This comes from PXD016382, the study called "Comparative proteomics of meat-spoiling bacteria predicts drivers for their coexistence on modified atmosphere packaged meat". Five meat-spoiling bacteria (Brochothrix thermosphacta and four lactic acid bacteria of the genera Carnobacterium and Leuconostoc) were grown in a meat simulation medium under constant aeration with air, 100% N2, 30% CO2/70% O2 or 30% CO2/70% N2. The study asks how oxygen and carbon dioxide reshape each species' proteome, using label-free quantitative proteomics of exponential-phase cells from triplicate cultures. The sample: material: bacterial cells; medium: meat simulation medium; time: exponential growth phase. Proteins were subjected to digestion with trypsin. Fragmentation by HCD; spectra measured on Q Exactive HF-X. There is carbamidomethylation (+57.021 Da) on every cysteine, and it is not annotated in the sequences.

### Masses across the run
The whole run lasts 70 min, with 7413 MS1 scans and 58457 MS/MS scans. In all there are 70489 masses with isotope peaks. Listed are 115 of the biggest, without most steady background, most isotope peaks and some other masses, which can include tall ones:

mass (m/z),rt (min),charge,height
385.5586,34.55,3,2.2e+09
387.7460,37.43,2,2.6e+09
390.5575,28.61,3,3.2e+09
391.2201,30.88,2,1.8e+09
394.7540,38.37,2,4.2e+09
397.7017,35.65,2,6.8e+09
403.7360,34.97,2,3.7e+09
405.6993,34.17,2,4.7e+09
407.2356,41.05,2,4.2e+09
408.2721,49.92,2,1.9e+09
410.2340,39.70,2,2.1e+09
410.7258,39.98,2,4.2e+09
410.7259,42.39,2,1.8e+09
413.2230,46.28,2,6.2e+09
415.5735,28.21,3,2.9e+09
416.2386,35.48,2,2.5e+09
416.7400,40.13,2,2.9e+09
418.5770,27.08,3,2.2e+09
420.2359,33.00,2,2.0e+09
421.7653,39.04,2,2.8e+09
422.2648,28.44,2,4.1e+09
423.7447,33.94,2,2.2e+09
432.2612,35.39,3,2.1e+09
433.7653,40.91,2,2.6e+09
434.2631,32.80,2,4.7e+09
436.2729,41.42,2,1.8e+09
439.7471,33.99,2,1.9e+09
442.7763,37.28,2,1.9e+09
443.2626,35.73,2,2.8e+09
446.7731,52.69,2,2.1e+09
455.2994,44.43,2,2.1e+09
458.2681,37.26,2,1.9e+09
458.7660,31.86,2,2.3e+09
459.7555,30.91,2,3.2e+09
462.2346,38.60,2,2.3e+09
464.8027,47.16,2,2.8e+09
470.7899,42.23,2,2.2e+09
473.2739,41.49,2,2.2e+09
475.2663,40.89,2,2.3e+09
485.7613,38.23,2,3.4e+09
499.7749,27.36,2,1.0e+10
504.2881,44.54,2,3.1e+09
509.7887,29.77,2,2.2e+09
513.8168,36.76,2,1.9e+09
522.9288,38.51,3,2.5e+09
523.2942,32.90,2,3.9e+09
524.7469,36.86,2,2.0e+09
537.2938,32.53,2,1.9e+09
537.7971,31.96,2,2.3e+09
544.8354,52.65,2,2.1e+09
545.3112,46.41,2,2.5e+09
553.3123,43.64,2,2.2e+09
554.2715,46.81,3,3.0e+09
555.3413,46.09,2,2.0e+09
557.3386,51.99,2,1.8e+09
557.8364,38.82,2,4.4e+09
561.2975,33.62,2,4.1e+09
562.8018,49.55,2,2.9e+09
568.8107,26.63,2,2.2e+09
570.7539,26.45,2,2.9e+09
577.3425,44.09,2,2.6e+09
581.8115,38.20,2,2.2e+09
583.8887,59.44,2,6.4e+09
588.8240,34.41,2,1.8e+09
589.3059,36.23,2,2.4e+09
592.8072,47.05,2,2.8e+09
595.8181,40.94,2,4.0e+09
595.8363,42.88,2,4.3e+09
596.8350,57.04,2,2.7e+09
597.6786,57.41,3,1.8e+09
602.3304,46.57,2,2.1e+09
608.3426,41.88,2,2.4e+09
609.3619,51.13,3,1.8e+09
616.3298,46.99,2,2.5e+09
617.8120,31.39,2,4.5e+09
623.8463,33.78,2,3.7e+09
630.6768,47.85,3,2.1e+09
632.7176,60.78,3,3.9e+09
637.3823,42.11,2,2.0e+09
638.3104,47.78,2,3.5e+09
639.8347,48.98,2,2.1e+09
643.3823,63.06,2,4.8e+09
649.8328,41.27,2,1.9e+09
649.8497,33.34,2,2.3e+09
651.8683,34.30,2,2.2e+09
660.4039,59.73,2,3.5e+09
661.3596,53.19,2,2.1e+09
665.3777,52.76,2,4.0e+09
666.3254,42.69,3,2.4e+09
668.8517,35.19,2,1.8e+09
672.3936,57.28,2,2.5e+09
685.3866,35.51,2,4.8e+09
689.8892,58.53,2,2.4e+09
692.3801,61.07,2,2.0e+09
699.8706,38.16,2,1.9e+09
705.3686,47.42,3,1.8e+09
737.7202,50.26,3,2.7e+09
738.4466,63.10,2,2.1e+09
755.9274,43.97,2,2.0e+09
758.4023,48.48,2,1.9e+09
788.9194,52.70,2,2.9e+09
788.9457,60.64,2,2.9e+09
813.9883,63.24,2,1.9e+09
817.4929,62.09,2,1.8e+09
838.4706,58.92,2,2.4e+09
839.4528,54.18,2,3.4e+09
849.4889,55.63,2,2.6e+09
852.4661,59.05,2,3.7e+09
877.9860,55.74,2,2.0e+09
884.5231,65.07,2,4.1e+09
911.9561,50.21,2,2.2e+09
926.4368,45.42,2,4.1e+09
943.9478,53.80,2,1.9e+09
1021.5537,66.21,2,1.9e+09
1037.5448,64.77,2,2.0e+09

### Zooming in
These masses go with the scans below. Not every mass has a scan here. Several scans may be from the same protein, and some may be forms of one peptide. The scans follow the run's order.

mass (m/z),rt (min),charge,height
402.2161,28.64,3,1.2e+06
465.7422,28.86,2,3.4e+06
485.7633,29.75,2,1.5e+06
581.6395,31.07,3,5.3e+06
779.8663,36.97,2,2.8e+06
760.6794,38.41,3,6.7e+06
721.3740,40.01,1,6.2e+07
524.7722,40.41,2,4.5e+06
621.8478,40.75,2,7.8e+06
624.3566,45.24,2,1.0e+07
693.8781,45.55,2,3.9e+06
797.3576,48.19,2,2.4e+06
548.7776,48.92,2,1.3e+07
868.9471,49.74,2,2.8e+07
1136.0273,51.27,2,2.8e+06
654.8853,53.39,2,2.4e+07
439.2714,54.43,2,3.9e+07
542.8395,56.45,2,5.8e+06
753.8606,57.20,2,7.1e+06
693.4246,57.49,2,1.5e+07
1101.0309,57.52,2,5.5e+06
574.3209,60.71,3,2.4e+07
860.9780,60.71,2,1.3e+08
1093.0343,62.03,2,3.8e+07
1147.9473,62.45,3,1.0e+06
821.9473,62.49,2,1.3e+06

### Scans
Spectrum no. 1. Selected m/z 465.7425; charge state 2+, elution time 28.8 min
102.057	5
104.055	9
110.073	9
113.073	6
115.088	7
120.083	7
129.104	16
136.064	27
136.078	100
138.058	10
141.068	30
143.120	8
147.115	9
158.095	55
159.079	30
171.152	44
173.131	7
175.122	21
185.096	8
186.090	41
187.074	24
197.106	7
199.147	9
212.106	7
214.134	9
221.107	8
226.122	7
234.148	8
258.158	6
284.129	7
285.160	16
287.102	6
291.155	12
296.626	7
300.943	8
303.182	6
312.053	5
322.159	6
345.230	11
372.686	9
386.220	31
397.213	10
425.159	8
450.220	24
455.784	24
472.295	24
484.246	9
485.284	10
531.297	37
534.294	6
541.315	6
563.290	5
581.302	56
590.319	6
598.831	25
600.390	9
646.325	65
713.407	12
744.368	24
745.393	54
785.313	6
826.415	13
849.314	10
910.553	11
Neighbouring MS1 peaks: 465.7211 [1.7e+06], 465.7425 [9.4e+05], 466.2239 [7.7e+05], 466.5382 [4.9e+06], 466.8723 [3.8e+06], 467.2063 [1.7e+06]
Top hit: NAVDGEGIR
Estimated confidence: 0.99
From: Anaerobic ribonucleoside-triphosphate reductase-activating protein (nrdG, A0A1D2LJR9)
Ion assignments:
175.122: y1
345.230: y3
531.297: y5
646.325: y6
745.393: y7
186.090: b2
285.160: b3
158.095: a2
102.057: Imm-E

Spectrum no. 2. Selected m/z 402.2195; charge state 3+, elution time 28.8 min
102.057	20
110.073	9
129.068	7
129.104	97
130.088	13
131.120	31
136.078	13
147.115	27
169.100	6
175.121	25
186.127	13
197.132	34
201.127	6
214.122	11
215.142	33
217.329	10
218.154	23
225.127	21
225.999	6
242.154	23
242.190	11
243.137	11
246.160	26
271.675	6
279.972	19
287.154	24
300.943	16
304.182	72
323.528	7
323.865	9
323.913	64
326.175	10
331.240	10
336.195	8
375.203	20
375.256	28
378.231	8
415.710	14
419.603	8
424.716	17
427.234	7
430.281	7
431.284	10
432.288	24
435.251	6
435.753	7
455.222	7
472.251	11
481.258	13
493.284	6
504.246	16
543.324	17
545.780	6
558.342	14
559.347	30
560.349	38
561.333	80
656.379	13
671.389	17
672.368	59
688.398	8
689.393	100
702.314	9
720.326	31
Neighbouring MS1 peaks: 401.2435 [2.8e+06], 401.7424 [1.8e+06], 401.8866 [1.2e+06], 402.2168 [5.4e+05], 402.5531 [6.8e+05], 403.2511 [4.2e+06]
Top hit: ELLKSEEEAR isolated at M+1
Estimated confidence: 0.99
From: Uncharacterized protein (CNY62_05365, A0A1D2LNG6)
Ion assignments:
175.121: y1
246.160: y2
375.203: y3
504.246: y4
720.326: y6
424.716: y7^2
481.258: y8^2
243.137: b2
702.314: y6-H2O
415.710: y7-H2O^2
472.251: y8-H2O^2
225.127: b2-H2O
102.057: a1
215.142: a2

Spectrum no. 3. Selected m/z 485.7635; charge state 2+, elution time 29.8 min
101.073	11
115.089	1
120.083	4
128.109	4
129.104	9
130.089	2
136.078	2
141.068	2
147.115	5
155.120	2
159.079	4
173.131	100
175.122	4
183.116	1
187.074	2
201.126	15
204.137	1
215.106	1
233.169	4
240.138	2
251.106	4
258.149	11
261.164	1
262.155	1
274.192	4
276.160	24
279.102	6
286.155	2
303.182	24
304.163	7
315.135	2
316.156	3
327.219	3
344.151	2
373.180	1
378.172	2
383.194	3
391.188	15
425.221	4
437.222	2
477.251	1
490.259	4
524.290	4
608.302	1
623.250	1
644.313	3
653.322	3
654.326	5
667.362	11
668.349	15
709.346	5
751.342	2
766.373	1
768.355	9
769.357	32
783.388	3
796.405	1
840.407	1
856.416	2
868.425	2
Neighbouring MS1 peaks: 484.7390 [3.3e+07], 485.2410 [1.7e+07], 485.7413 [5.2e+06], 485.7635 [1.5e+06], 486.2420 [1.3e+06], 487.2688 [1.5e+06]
Top hit: KEKGHSER
Estimated confidence: 0.90
From: DUF916 and DUF3324 domain-containing protein (RAK27_12940, A0AAW9JVD3, Carnobacterium maltaromaticum)
Ion assignments:
175.122: y1
304.163: y2
258.149: b2
667.362: b6
796.405: b7
286.155: y2-H2O
240.138: b2-H2O
477.251: precursor-NH3^2
Probably mixed in: GEQMVYSR, 2+, precursor 485.24. Ions: b2 187.074, y2 262.155, b3 315.135, y3 425.221, y4 524.290, y6 783.388

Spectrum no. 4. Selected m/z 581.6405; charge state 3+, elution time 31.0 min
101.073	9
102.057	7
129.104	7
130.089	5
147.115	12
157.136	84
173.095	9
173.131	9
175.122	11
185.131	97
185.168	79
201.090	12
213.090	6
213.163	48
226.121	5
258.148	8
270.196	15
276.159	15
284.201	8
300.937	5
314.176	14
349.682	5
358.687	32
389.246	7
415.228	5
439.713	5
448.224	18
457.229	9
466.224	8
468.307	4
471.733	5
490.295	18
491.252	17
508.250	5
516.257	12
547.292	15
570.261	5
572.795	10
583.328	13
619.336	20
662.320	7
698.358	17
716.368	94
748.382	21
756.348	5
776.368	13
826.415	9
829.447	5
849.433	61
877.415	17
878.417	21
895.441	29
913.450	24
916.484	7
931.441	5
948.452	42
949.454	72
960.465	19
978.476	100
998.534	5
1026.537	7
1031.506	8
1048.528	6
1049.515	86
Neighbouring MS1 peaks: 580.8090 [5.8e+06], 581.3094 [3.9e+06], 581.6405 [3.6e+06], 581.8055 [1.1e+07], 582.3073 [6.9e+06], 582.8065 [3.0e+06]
Top hit: RIPTDDQSLPQSQEK isolated at M+1
Estimated confidence: 0.99
From: DUF1189 domain-containing protein (CNY62_01920, A0A1D2LTE8)
Ion assignments:
147.115: y1
276.159: y2
491.252: y4
716.368: y6
358.687: y6^2
829.447: y7
415.228: y7^2
916.484: y8
270.196: b2
583.328: b5
698.358: b6
349.682: b6^2
826.415: b7
913.450: b8
457.229: b8^2
1026.537: b9
129.104: y1-H2O
130.089: y1-NH3
258.148: y2-H2O
175.122: b3-H2O^2
895.441: b8-H2O
448.224: b8-H2O^2
998.534: a9
570.261: int(PQSQE)
101.073: Imm-Q
102.057: Imm-E

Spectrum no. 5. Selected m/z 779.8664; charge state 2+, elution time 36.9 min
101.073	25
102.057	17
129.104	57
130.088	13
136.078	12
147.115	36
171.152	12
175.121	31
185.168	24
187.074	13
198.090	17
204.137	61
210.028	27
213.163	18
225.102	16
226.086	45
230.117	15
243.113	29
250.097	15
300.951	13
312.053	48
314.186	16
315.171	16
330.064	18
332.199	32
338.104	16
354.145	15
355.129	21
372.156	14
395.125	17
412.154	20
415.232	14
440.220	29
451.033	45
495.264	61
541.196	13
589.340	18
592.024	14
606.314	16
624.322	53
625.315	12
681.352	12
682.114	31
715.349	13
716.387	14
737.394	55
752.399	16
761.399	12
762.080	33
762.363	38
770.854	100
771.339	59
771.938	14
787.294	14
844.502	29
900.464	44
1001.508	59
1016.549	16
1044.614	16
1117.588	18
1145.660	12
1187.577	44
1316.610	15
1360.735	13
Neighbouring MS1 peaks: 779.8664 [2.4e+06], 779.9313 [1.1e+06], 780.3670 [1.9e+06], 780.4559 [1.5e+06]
Top hit: QNEGETYIEYQGK
Estimated confidence: 0.99
From: Uncharacterized protein (CNY62_05365, A0A1D2LNG6)
Ion assignments:
147.115: y1
204.137: y2
332.199: y3
495.264: y4
737.394: y6
900.464: y7
1001.508: y8
1187.577: y10
1316.610: y11
243.113: b2
372.156: b3
129.104: y1-H2O
130.088: y1-NH3
314.186: y3-H2O
315.171: y3-NH3
225.102: b2-H2O
226.086: b2-NH3
354.145: b3-H2O
355.129: b3-NH3
412.154: b4-NH3
541.196: b5-NH3
101.073: a1
187.074: int(EG)
102.057: Imm-E
136.078: Imm-Y

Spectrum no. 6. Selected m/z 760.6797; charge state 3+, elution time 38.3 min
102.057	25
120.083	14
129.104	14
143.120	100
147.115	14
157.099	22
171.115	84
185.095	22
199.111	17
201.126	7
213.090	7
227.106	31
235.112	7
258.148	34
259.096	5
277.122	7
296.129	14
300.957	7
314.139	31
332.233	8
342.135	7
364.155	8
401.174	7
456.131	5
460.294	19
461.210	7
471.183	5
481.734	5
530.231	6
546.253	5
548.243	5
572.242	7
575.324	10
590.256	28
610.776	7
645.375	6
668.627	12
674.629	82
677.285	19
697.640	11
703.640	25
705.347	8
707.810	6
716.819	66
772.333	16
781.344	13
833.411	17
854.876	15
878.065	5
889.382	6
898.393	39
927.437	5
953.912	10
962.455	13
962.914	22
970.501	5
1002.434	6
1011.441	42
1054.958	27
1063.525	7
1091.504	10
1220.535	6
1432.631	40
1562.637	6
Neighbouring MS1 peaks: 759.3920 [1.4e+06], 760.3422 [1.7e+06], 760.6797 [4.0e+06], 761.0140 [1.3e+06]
Top hit: AVSPESFEPDEEEEEDQGKK isolated at M+1
Estimated confidence: 0.99
From: Uncharacterized protein (CNY62_02430, A0A1D2K9N0)
Ion assignments:
147.115: y1
332.233: y3
460.294: y4
575.324: y5
833.411: y7
962.455: y8
481.734: y8^2
1091.504: y9
546.253: y9^2
1220.535: y10
610.776: y10^2
1432.631: y12
716.819: y12^2
781.344: y13^2
854.876: y14^2
898.393: y15^2
962.914: y16^2
1011.441: y17^2
674.629: y17^3
1054.958: y18^2
703.640: y18^3
171.115: b2
258.148: b3
129.104: y1-H2O
707.810: y12-H2O^2
772.333: y13-H2O^2
889.382: y15-H2O^2
953.912: y16-H2O^2
1002.434: y17-H2O^2
143.120: a2
157.099: int(SP-CO)
185.095: int(SP)
199.111: int(PE-CO)
213.090: int(PD)
227.106: int(PE)
235.112: int(SF)
259.096: int(EE)
277.122: int(FE)
296.129: int(SPE-H2O)
314.139: int(SPE)
342.135: int(EPD)
364.155: int(ESF)
401.174: int(SPES)
461.210: int(PESF)
471.183: int(EPDE)
590.256: int(PESFE)
102.057: Imm-E
120.083: Imm-F

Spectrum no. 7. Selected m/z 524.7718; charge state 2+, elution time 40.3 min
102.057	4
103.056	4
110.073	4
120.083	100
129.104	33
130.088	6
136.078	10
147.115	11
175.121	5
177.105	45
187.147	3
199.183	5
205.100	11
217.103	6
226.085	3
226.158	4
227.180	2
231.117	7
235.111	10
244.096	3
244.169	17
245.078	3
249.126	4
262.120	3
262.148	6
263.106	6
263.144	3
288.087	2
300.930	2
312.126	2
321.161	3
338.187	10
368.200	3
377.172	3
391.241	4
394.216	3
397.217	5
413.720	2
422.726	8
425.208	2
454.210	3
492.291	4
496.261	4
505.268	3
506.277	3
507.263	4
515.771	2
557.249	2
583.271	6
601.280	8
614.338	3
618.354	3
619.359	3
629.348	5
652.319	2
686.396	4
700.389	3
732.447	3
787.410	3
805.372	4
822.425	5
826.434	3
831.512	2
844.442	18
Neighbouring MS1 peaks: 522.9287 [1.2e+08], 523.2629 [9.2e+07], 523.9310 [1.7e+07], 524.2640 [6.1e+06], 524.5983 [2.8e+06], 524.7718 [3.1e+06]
Top hit: GFGSAHTFPK
Estimated confidence: 0.99
From: NADH-dependent alcohol dehydrogenase (CNY62_00410, A0A1D2LK50)
Ion assignments:
147.115: y1
244.169: y2
391.241: y3
492.291: y4
629.348: y5
700.389: y6
394.216: y7^2
844.442: y8
422.726: y8^2
496.261: y9^2
205.100: b2
262.120: b3
557.249: b6
805.372: b8
129.104: y1-H2O
130.088: y1-NH3
226.158: y2-H2O
826.434: y8-H2O
413.720: y8-H2O^2
177.105: a2
515.771: precursor-H2O^2
231.117: int(TF-H2O)
249.126: int(TF)
110.073: Imm-H
120.083: Imm-F

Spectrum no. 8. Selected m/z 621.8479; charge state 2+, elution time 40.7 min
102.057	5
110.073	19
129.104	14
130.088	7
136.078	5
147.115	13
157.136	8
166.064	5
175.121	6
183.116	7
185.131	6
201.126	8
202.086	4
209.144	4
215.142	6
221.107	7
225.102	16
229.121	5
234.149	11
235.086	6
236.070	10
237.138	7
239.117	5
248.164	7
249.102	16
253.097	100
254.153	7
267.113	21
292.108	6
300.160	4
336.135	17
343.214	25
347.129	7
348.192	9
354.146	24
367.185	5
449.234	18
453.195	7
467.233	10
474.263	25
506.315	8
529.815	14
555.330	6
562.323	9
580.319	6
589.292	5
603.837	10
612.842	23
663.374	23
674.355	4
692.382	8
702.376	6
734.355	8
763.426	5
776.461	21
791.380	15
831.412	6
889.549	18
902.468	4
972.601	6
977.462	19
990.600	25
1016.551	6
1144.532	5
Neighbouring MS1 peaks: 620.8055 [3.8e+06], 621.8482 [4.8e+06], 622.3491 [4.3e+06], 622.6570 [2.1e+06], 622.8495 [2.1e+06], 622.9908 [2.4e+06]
Top hit: DHTLITLTNSK
Estimated confidence: 0.99
From: Magnesium transporter CorA (CNY62_05600, A0A1D2L4P8)
Ion assignments:
147.115: y1
234.149: y2
348.192: y3
562.323: y5
663.374: y6
776.461: y7
889.549: y8
990.600: y9
253.097: b2
354.146: b3
467.233: b4
580.319: b5
129.104: y1-H2O
130.088: y1-NH3
972.601: y9-H2O
555.330: y10-H2O^2
235.086: b2-H2O
336.135: b3-H2O
225.102: a2
612.842: precursor-H2O^2
202.086: int(NS)
215.142: int(TL)
221.107: int(HT-H2O)
239.117: int(HT)
110.073: Imm-H
Probably mixed in: HVVGLEGANSAEIDPETK, 3+, precursor 622.65. Ions: b2 237.138, y2 248.164, y4 474.263, b5 506.315, y5 589.292, b7 692.382, y6 702.376, b8 763.426

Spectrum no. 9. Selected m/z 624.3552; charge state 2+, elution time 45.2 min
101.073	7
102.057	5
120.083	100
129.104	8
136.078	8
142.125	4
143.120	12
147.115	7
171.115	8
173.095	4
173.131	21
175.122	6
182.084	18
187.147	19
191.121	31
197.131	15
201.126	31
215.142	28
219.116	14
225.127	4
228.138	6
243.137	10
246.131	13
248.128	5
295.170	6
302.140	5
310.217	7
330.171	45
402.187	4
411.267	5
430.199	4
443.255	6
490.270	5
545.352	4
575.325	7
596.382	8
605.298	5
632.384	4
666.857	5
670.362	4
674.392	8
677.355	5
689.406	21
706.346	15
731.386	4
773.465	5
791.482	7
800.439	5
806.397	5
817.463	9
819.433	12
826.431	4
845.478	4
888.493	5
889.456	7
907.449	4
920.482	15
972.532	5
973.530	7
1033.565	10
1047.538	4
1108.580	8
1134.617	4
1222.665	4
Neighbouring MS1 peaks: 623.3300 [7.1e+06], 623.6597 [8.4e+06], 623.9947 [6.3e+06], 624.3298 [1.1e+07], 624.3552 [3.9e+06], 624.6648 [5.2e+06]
Top hit: ITLTLTDANTGK
Estimated confidence: 0.99
From: Uncharacterized protein (CNY62_02430, A0A1D2K9N0)
Ion assignments:
147.115: y1
490.270: y5
605.298: y6
706.346: y7
819.433: y8
920.482: y9
1033.565: y10
1134.617: y11
215.142: b2
129.104: y1-H2O
197.131: b2-H2O
310.217: b3-H2O
411.267: b4-H2O
187.147: a2
330.171: int(LTD)

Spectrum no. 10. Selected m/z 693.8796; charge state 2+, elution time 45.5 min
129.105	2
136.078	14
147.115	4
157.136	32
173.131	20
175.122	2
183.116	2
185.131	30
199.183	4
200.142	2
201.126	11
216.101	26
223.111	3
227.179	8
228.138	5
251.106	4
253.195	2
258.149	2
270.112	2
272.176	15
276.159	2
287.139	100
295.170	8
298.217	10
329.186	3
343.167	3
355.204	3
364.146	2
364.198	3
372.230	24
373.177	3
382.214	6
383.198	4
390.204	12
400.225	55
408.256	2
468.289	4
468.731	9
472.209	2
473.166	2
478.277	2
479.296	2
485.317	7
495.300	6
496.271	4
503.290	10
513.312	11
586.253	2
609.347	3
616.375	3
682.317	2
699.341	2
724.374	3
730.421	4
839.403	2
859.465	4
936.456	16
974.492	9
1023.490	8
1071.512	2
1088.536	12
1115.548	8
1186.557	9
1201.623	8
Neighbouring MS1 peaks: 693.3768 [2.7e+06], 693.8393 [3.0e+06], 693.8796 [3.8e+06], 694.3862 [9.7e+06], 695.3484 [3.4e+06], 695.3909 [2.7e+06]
Top hit: AILNDENIINEK isolated at M+1
Estimated confidence: 0.99
From: Uncharacterized protein (CNY62_05365, A0A1D2LNG6)
Ion assignments:
147.115: y1
276.159: y2
390.204: y3
503.290: y4
616.375: y5
730.421: y6
859.465: y7
974.492: y8
1088.536: y9
1201.623: y10
185.131: b2
298.217: b3
129.105: y1-H2O
258.149: y2-H2O
373.177: y3-NH3
1071.512: y9-NH3
157.136: a2
343.167: int(LND)
472.209: int(LNDE)
473.166: int(NDEN)

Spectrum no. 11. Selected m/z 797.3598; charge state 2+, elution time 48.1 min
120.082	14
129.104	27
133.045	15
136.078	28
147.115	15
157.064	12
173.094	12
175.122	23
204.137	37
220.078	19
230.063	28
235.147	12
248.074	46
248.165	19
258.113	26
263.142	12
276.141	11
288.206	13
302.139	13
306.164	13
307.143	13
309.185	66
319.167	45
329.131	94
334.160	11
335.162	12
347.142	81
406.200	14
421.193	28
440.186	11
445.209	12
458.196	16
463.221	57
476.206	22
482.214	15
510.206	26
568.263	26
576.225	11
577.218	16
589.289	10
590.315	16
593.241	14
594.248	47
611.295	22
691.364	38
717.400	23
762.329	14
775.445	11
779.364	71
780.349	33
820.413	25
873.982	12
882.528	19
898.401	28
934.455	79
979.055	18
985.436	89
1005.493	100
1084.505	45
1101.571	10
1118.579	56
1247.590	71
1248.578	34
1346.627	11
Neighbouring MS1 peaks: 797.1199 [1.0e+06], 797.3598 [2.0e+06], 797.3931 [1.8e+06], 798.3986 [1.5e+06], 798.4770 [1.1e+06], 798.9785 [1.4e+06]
Top hit: CSVYVSGCLFNCK
Estimated confidence: 0.99
From: Anaerobic ribonucleoside-triphosphate reductase-activating protein (nrdG, A0A1D2LJR9)
Ion assignments:
147.115: y1
307.143: y2
421.193: y3
568.263: y4
898.401: y7
985.436: y8
1084.505: y9
1247.590: y10
1346.627: y11
248.074: b2
347.142: b3
510.206: b4
129.104: y1-H2O
230.063: b2-H2O
329.131: b3-H2O
133.045: a1
220.078: a2
482.214: a4
120.082: Imm-F
136.078: Imm-Y
Probably mixed in: SSTAELANETCAAIR, 2+, precursor 797.39. Ions: y1 175.122, y2 288.206, b5 476.206, b6 589.289, y5 590.315, y6 691.364, y7 820.413, y8 934.455, y9 1005.493, y10 1118.579

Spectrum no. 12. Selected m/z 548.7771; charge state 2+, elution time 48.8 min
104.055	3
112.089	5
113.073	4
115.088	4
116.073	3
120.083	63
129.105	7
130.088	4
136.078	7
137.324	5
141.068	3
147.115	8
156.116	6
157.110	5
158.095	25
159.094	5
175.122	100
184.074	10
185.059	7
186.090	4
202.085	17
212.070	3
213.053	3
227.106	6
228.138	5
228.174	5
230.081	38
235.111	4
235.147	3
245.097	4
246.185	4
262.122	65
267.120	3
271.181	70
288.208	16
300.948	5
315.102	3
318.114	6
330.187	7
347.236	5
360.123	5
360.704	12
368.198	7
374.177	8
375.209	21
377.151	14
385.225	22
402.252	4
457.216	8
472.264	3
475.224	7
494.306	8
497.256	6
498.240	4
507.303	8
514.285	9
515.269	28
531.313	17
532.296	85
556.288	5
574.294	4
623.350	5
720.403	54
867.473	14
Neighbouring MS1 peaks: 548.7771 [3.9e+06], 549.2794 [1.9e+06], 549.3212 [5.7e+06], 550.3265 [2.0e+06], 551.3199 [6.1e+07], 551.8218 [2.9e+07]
Top hit: NDFPEFTVK
Estimated confidence: 0.99
From: DUF1189 domain-containing protein (CNY62_01920, A0A1D2LTE8)
Ion assignments:
147.115: y1
246.185: y2
347.236: y3
494.306: y4
623.350: y5
720.403: y6
360.704: y6^2
867.473: y7
230.081: b2
377.151: b3
129.105: y1-H2O
130.088: y1-NH3
228.174: y2-H2O
212.070: b2-H2O
213.053: b2-NH3
360.123: b3-NH3
202.085: a2
374.177: int(FPE)
475.224: int(PEFT)
574.294: int(PEFTV)
120.083: Imm-F

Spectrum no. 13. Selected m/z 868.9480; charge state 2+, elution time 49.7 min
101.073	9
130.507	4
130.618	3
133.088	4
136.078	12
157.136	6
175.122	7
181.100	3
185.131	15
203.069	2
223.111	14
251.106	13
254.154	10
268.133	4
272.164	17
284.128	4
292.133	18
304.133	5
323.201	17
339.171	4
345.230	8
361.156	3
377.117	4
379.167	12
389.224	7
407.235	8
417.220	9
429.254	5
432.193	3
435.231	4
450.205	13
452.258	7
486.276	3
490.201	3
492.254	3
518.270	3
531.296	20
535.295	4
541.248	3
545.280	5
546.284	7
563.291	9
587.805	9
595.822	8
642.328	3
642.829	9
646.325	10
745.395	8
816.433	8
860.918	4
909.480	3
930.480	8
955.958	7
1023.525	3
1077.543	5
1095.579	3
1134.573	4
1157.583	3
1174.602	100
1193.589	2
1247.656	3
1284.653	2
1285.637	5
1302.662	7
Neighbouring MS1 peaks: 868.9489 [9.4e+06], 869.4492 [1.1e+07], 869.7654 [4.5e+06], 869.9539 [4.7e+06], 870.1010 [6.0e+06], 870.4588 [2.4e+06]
Compared with scan 1, this peptide measures about 806.41 Da heavier. Recurring here: scan 1's y1, y3, y5, y6 and y7.
Top hit: IASYQPFNAVDGEGIR
Estimated confidence: 0.99
From: Anaerobic ribonucleoside-triphosphate reductase-activating protein (nrdG, A0A1D2LJR9)
Ion assignments:
175.122: y1
345.230: y3
531.296: y5
646.325: y6
745.395: y7
816.433: y8
930.480: y9
1077.543: y10
1174.602: y11
587.805: y11^2
1302.662: y12
185.131: b2
272.164: b3
435.231: b4
563.291: b5
1157.583: y11-NH3
1284.653: y12-H2O
1285.637: y12-NH3
642.829: y12-H2O^2
254.154: b3-H2O
417.220: b4-H2O
545.280: b5-H2O
642.328: b6-H2O
157.136: a2
407.235: a4
535.295: a5
223.111: int(SY-CO)
251.106: int(SY)
292.133: int(YQ)
361.156: int(SYQ-H2O)
379.167: int(SYQ)
450.205: int(ASYQ)
101.073: Imm-Q
136.078: Imm-Y

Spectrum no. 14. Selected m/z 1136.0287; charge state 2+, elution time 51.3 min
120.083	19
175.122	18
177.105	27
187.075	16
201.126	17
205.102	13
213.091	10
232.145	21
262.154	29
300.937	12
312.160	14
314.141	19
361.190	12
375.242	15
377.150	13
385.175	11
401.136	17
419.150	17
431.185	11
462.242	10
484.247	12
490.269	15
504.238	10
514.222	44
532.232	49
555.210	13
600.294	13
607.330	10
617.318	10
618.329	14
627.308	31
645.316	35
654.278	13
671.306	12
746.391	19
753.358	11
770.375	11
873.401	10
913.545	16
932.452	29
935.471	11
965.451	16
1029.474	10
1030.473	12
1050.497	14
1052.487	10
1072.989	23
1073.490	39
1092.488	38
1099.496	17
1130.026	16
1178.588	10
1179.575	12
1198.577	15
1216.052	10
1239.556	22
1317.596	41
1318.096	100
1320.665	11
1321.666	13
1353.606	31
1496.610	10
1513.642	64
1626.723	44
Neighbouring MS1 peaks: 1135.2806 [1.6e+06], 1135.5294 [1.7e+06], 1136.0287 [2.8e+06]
Top hit: ISDDTIICNFCGEQQDISR
Estimated confidence: 0.90
From: Uncharacterized protein (CNY62_05365, A0A1D2LNG6)
Ion assignments:
175.122: y1
262.154: y2
375.242: y3
490.269: y4
618.329: y5
746.391: y6
932.452: y8
1092.488: y9
1239.556: y10
1353.606: y11
1513.642: y12
1626.723: y13
201.126: b2
431.185: b4
532.232: b5
645.316: b6
1496.610: y12-NH3
514.222: b5-H2O
627.308: b6-H2O
504.238: a5
617.318: a6
187.075: int(GE)
419.150: int(SDDT)
120.083: Imm-F

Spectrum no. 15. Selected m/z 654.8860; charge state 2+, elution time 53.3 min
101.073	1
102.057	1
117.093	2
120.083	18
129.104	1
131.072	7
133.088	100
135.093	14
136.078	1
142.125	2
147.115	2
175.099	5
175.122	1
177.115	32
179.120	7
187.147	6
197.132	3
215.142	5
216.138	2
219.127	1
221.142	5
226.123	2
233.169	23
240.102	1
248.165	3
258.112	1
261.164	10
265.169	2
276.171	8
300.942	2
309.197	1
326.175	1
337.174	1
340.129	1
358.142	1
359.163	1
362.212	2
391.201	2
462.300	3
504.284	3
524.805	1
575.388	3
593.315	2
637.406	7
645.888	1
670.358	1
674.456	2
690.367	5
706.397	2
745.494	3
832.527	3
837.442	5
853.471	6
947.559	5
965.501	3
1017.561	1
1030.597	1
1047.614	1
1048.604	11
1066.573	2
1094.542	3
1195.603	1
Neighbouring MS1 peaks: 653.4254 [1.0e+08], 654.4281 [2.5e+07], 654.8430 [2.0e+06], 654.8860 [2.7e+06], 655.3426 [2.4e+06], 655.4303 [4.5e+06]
Top hit: FLTN[+0.9840]SAVLTITK
Estimated confidence: 0.99
From: DUF2187 domain-containing protein (BTBSAS_40124, A0A1D2K490)
Ion assignments:
147.115: y1
248.165: y2
462.300: y4
575.388: y5
674.456: y6
745.494: y7
832.527: y8
947.559: y9
1048.604: y10
524.805: y10^2
261.164: b2
362.212: b3
129.104: y1-H2O
1030.597: y10-H2O
233.169: a2
120.083: Imm-F

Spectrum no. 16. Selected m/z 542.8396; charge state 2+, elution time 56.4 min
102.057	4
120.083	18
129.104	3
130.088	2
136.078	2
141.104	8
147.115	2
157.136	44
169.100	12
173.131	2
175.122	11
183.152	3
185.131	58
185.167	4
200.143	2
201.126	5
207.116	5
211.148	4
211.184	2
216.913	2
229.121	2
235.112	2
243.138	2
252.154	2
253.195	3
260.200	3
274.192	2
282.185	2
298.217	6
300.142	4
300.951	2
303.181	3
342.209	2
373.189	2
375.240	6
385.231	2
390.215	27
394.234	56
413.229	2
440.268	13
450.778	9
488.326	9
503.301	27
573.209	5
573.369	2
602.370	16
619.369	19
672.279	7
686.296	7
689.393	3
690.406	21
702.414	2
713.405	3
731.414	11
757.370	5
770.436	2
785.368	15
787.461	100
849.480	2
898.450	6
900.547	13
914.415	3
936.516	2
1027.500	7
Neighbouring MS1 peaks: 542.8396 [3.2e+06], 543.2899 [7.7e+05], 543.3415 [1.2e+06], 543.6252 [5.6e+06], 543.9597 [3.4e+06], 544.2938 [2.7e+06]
Top hit: AILPAMLTVR
Estimated confidence: 0.99
From: NADH-dependent alcohol dehydrogenase (CNY62_00410, A0A1D2LK50)
Ion assignments:
175.122: y1
274.192: y2
375.240: y3
488.326: y4
619.369: y5
690.406: y6
787.461: y7
394.234: y7^2
900.547: y8
450.778: y8^2
185.131: b2
298.217: b3
770.436: y7-NH3
385.231: y7-H2O^2
157.136: a2
141.104: int(PA-CO)
169.100: int(PA)
173.131: int(TV-CO)
183.152: int(LP-CO)
201.126: int(TV)
211.148: int(LP)
282.185: int(LPA)
300.142: int(PAM)
413.229: int(LPAM)

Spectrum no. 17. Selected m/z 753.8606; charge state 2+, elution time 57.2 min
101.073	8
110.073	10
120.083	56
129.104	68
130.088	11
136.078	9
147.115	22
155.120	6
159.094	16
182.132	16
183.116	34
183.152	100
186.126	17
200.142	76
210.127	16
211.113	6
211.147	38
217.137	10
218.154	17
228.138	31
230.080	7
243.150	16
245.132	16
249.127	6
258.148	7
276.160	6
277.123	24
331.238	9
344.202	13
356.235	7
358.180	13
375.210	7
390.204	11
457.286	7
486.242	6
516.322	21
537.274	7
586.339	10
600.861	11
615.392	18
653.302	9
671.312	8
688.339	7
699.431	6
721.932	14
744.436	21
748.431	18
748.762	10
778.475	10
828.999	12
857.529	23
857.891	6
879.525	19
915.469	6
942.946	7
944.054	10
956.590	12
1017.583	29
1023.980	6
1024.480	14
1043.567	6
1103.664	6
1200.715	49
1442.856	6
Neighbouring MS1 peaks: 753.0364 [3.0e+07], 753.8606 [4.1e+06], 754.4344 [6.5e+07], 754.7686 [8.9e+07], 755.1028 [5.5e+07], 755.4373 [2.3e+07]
Top hit: DNWEQQLTDVMK
Estimated confidence: 0.60
From: Uncharacterized protein (CNY62_02430, A0A1D2K9N0), if the peptide is right
Ion assignments:
147.115: y1
230.080: b2
130.088: y1-NH3
537.274: y9-H2O^2
159.094: Imm-W

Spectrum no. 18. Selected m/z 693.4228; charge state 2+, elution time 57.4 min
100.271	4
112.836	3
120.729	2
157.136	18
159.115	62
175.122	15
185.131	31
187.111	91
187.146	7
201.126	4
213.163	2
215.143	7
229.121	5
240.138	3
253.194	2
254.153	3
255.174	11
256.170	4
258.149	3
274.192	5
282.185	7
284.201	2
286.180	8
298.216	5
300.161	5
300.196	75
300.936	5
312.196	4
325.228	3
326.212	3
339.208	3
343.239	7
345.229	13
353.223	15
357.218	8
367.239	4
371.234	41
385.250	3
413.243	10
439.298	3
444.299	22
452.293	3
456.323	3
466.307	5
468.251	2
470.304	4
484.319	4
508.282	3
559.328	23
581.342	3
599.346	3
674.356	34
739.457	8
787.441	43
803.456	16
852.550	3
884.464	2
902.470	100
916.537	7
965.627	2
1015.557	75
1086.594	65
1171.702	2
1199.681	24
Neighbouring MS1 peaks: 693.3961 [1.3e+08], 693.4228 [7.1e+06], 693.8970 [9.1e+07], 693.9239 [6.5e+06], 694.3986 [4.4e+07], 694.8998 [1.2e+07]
Top hit: TLAAILPAM[+15.9949]LTVR
Estimated confidence: 0.90
From: NADH-dependent alcohol dehydrogenase (CNY62_00410, A0A1D2LK50)
Ion assignments:
175.122: y1
274.192: y2
803.456: y7
916.537: y8
1171.702: y11
215.143: b2
286.180: b3
357.218: b4
470.304: b5
739.457: y7-CH4SO
965.627: y9-CH4SO
339.208: b4-H2O
452.293: b5-H2O
187.146: a2
Probably mixed in: SVLALDLDDVAVR, 2+, precursor 693.39. Ions: b2 187.111, b3 300.196, y3 345.229, b4 371.234, y4 444.299, b5 484.319, y5 559.328, b6 599.346, y6 674.356, y7 787.441, y8 902.470, y9 1015.557, y10 1086.594, y11 1199.681

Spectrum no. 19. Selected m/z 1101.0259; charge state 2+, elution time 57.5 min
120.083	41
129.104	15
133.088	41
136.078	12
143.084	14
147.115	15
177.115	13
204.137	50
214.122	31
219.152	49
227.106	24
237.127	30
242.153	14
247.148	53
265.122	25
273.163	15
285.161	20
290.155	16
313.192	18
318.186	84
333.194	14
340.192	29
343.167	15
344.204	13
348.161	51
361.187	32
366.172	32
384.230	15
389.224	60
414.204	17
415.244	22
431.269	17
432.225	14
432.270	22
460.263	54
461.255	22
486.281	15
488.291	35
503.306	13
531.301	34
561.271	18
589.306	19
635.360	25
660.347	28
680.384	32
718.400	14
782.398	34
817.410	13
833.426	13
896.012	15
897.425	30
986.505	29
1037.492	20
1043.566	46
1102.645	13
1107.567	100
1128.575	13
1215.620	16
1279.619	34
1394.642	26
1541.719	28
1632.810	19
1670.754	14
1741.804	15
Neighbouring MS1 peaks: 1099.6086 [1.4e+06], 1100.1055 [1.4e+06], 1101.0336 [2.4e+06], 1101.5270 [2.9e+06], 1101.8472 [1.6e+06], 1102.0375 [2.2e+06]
Top hit: FVAAAAEFDGDPIDM[+15.9949]FGGGIGK
Estimated confidence: 0.90
From: NADH-dependent alcohol dehydrogenase (CNY62_00410, A0A1D2LK50)
Ion assignments:
147.115: y1
204.137: y2
431.269: y5
488.291: y6
635.360: y7
782.398: y8
897.425: y9
1107.567: y11
1279.619: y13
1394.642: y14
1541.719: y15
1670.754: y16
1741.804: y17
247.148: b2
318.186: b3
389.224: b4
460.263: b5
531.301: b6
660.347: b7
129.104: y1-H2O
718.400: y8-CH4SO
833.426: y9-CH4SO
1043.566: y11-CH4SO
1215.620: y13-CH4SO
219.152: a2
432.270: a5
503.306: a6
143.084: int(AA)
214.122: int(AAA)
242.153: int(VAA)
285.161: int(AAAA)
313.192: int(VAAA)
343.167: int(AAAE)
348.161: int(AEF)
120.083: Imm-F

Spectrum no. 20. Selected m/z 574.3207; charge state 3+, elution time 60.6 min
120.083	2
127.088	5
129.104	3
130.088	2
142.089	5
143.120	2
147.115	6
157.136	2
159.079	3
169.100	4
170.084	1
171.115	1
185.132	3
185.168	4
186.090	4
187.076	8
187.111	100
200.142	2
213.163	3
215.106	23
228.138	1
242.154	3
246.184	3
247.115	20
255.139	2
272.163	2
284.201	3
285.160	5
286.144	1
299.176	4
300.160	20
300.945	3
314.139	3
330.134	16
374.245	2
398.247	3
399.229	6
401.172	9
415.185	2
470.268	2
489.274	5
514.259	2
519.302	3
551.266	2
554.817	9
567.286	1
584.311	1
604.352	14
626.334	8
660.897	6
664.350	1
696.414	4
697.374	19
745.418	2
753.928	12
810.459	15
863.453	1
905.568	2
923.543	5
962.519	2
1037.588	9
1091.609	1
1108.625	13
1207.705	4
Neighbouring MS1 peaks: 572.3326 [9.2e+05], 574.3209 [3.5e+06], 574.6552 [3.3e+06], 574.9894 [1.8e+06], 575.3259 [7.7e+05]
Top hit: DVDALVANLIAHDQVK
Estimated confidence: 0.99
From: NADH-dependent alcohol dehydrogenase (CNY62_00410, A0A1D2LK50)
Ion assignments:
147.115: y1
246.184: y2
374.245: y3
489.274: y4
626.334: y5
697.374: y6
810.459: y7
923.543: y8
1037.588: y9
519.302: y9^2
1108.625: y10
554.817: y10^2
1207.705: y11
604.352: y11^2
660.897: y12^2
696.414: y13^2
753.928: y14^2
215.106: b2
330.134: b3
401.172: b4
514.259: b5
129.104: y1-H2O
130.088: y1-NH3
1091.609: y10-NH3
745.418: y14-NH3^2
187.111: a2
143.120: int(VA-CO)
157.136: int(AL-CO)
159.079: int(DA-CO)
171.115: int(VA)
185.132: int(AL)
185.168: int(LV-CO)
186.090: int(AN)
187.076: int(DA)
200.142: int(NL-CO)
213.163: int(LV)
228.138: int(NL)
284.201: int(ALV)
285.160: int(VAN)
286.144: int(VDA)
299.176: int(ANL)
300.160: int(DAL)
398.247: int(LVAN)
399.229: int(VDAL)

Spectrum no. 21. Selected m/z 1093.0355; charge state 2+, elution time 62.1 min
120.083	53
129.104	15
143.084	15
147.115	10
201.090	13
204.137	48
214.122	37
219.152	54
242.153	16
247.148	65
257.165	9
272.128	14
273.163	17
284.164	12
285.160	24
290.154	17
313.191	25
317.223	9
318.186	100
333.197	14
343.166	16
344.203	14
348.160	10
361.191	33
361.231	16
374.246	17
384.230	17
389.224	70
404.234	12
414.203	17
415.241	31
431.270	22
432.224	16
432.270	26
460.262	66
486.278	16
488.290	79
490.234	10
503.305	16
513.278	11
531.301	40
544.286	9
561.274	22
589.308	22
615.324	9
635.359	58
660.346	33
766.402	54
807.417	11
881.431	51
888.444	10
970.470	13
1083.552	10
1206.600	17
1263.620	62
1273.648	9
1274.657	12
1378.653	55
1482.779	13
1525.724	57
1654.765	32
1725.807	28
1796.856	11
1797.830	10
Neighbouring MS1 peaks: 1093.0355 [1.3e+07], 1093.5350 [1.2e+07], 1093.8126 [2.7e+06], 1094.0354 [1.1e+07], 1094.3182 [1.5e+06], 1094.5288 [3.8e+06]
Relative to scan 19, the neutral mass is about 15.98 Da lighter. The peaks in common include that scan's b5, b6, b7, y1, y2, y5, y6 and y7. Shifted by that mass: scan 19's y8 to 766.402, y9 to 881.431, y13 to 1263.620, y14 to 1378.653, y15 to 1525.724.
Top hit: FVAAAAEFDGDPIDMFGGGIGK
Estimated confidence: 0.99
From: NADH-dependent alcohol dehydrogenase (CNY62_00410, A0A1D2LK50)
Ion assignments:
147.115: y1
204.137: y2
317.223: y3
374.246: y4
431.270: y5
488.290: y6
635.359: y7
766.402: y8
881.431: y9
1206.600: y12
1263.620: y13
1378.653: y14
1525.724: y15
1654.765: y16
1725.807: y17
1796.856: y18
247.148: b2
318.186: b3
389.224: b4
460.262: b5
531.301: b6
660.346: b7
807.417: b8
129.104: y1-H2O
219.152: a2
361.231: a4
432.270: a5
503.305: a6
143.084: int(AA)
201.090: int(AE)
214.122: int(AAA)
242.153: int(VAA)
272.128: int(AAE)
285.160: int(AAAA)
313.191: int(VAAA)
343.166: int(AAAE)
348.160: int(AEF)
120.083: Imm-F

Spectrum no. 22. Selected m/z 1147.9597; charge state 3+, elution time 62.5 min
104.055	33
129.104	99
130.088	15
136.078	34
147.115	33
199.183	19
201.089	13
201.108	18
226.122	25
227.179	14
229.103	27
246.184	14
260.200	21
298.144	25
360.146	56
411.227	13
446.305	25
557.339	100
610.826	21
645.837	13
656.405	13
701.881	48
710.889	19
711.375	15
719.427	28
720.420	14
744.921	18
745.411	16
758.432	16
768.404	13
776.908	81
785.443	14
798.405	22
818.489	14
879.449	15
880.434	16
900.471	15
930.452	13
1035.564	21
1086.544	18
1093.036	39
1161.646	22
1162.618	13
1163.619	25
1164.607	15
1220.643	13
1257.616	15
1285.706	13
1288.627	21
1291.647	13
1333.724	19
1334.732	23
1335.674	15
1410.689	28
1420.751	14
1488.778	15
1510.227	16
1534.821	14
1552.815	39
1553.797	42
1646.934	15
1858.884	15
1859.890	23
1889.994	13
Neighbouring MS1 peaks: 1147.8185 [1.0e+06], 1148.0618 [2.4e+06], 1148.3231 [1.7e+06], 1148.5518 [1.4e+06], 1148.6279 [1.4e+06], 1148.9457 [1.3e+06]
Top hit: ILTDIGHEGVQGLSLLGGEPFM[+15.9949]NTQVCLSLVK
Estimated confidence: 0.90
From: Anaerobic ribonucleoside-triphosphate reductase-activating protein (nrdG, A0A1D2LJR9)
Ion assignments:
147.115: y1
246.184: y2
446.305: y4
719.427: y6
818.489: y7
1161.646: y10
1552.815: y13
776.908: y13^2
227.179: b2
1035.564: b10
1163.619: b11
1220.643: b12
610.826: b12^2
1333.724: b13
1420.751: b14
710.889: b14^2
1646.934: b16
1889.994: b19
129.104: y1-H2O
130.088: y1-NH3
1291.647: y11-NH3
645.837: y11-H2O^2
1534.821: y13-H2O
768.404: y13-NH3^2
701.881: b14-H2O^2
758.432: b15-H2O^2
199.183: a2
104.055: Imm-M
1334.732: b13 iso1
Probably mixed in: MPMPQWGGDLSELKFEDITYYVKPSEGTVSDWDEVPAEIK, 4+, precursor 1147.56. Ions: b2 229.103, y2 260.200, b3 360.146, y5 557.339, y6 656.405, y11 1288.627, y17 1858.884

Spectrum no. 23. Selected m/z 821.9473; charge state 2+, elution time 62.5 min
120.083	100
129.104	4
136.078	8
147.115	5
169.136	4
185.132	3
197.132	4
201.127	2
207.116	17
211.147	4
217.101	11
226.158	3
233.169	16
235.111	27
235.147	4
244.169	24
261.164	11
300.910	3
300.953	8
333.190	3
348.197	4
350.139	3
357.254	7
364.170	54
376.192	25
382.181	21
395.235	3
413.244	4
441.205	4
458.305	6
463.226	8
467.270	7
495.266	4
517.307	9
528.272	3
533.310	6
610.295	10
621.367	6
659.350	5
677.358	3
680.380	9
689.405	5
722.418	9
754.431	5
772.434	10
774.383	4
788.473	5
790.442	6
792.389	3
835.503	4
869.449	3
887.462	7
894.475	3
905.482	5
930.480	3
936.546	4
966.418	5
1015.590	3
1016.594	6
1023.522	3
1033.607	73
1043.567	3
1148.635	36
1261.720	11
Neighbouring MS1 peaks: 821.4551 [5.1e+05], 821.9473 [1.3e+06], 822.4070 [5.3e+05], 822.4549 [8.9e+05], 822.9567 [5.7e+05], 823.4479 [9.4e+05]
Top hit: FSFLDPTLTYTLPK
Estimated confidence: 0.90
From: NADH-dependent alcohol dehydrogenase (CNY62_00410, A0A1D2LK50)
Ion assignments:
147.115: y1
244.169: y2
357.254: y3
458.305: y4
621.367: y5
722.418: y6
835.503: y7
936.546: y8
1033.607: y9
517.307: y9^2
1148.635: y10
1261.720: y11
235.111: b2
382.181: b3
495.266: b4
610.295: b5
129.104: y1-H2O
226.158: y2-H2O
1015.590: y9-H2O
217.101: b2-H2O
364.170: b3-H2O
207.116: a2
467.270: a4
211.147: int(LP)
233.169: int(FL-CO)
261.164: int(FL)
348.197: int(SFL)
376.192: int(FLD)
413.244: int(PTLT)
463.226: int(SFLD)
677.358: int(PTLTYT)
120.083: Imm-F
136.078: Imm-Y

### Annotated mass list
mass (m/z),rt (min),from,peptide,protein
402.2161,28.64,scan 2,ELLKSEEEAR isolated at M+1,Uncharacterized protein (A0A1D2LNG6)
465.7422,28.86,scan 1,NAVDGEGIR,nrdG
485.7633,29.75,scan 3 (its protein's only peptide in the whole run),KEKGHSER,DUF916 and DUF3324 domain-containing protein (A0AAW9JVD3) (rests on one peptide)
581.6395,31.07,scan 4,RIPTDDQSLPQSQEK isolated at M+1,DUF1189 domain-containing protein (A0A1D2LTE8)
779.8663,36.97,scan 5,QNEGETYIEYQGK,Uncharacterized protein (A0A1D2LNG6)
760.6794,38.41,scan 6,AVSPESFEPDEEEEEDQGKK isolated at M+1,Uncharacterized protein (A0A1D2K9N0)
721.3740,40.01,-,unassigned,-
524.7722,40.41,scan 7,GFGSAHTFPK,NADH-dependent alcohol dehydrogenase (A0A1D2LK50)
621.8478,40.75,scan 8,DHTLITLTNSK,Magnesium transporter CorA (A0A1D2L4P8)
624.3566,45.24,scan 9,ITLTLTDANTGK,Uncharacterized protein (A0A1D2K9N0)
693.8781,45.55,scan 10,AILNDENIINEK isolated at M+1,Uncharacterized protein (A0A1D2LNG6)
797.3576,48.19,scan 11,CSVYVSGCLFNCK,nrdG
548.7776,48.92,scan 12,NDFPEFTVK,DUF1189 domain-containing protein (A0A1D2LTE8)
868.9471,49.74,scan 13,IASYQPFNAVDGEGIR,nrdG
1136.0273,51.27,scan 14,ISDDTIICNFCGEQQDISR,Uncharacterized protein (A0A1D2LNG6)
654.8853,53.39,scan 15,FLTN[+0.9840]SAVLTITK,DUF2187 domain-containing protein (A0A1D2K490)
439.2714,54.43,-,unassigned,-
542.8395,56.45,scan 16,AILPAMLTVR,NADH-dependent alcohol dehydrogenase (A0A1D2LK50)
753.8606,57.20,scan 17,DNWEQQLTDVMK (uncertain),"Uncharacterized protein (A0A1D2K9N0), if the peptide is right"
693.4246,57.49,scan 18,TLAAILPAM[+15.9949]LTVR,NADH-dependent alcohol dehydrogenase (A0A1D2LK50)
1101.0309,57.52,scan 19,FVAAAAEFDGDPIDM[+15.9949]FGGGIGK,NADH-dependent alcohol dehydrogenase (A0A1D2LK50)
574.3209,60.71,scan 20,DVDALVANLIAHDQVK,NADH-dependent alcohol dehydrogenase (A0A1D2LK50)
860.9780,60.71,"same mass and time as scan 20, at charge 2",DVDALVANLIAHDQVK,NADH-dependent alcohol dehydrogenase (A0A1D2LK50)
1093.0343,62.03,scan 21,FVAAAAEFDGDPIDMFGGGIGK,NADH-dependent alcohol dehydrogenase (A0A1D2LK50)
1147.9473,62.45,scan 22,ILTDIGHEGVQGLSLLGGEPFM[+15.9949]NTQVCLSLVK,nrdG
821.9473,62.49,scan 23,FSFLDPTLTYTLPK,NADH-dependent alcohol dehydrogenase (A0A1D2LK50)

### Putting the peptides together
- Scans 1, 11, 13 and 22: 4 peptides of Anaerobic ribonucleoside-triphosphate reductase-activating protein (nrdG, A0A1D2LJR9). These scans cover residues 19-47 and 71-102 of its 183 residues.
- Scans 2, 5, 10 and 14: 4 peptides of Uncharacterized protein (CNY62_05365, A0A1D2LNG6). These scans cover residues 11-29, 130-141, 236-245 and 440-452 of its 456 residues.
- Scans 4 and 12: 2 peptides of DUF1189 domain-containing protein (CNY62_01920, A0A1D2LTE8). These scans cover residues 64-72 and 251-265 of its 265 residues.
- Scans 6 and 9: 2 peptides of Uncharacterized protein (CNY62_02430, A0A1D2K9N0). These scans cover residues 5-16 and 95-114 of its 114 residues. Scan 17 may belong here too.
- Scans 7, 16, 18, 19, 20, 21 and 23: 6 peptides of NADH-dependent alcohol dehydrogenase (CNY62_00410, A0A1D2LK50). These scans cover residues 104-125, 164-187, 287-299 and 355-370 of its 390 residues.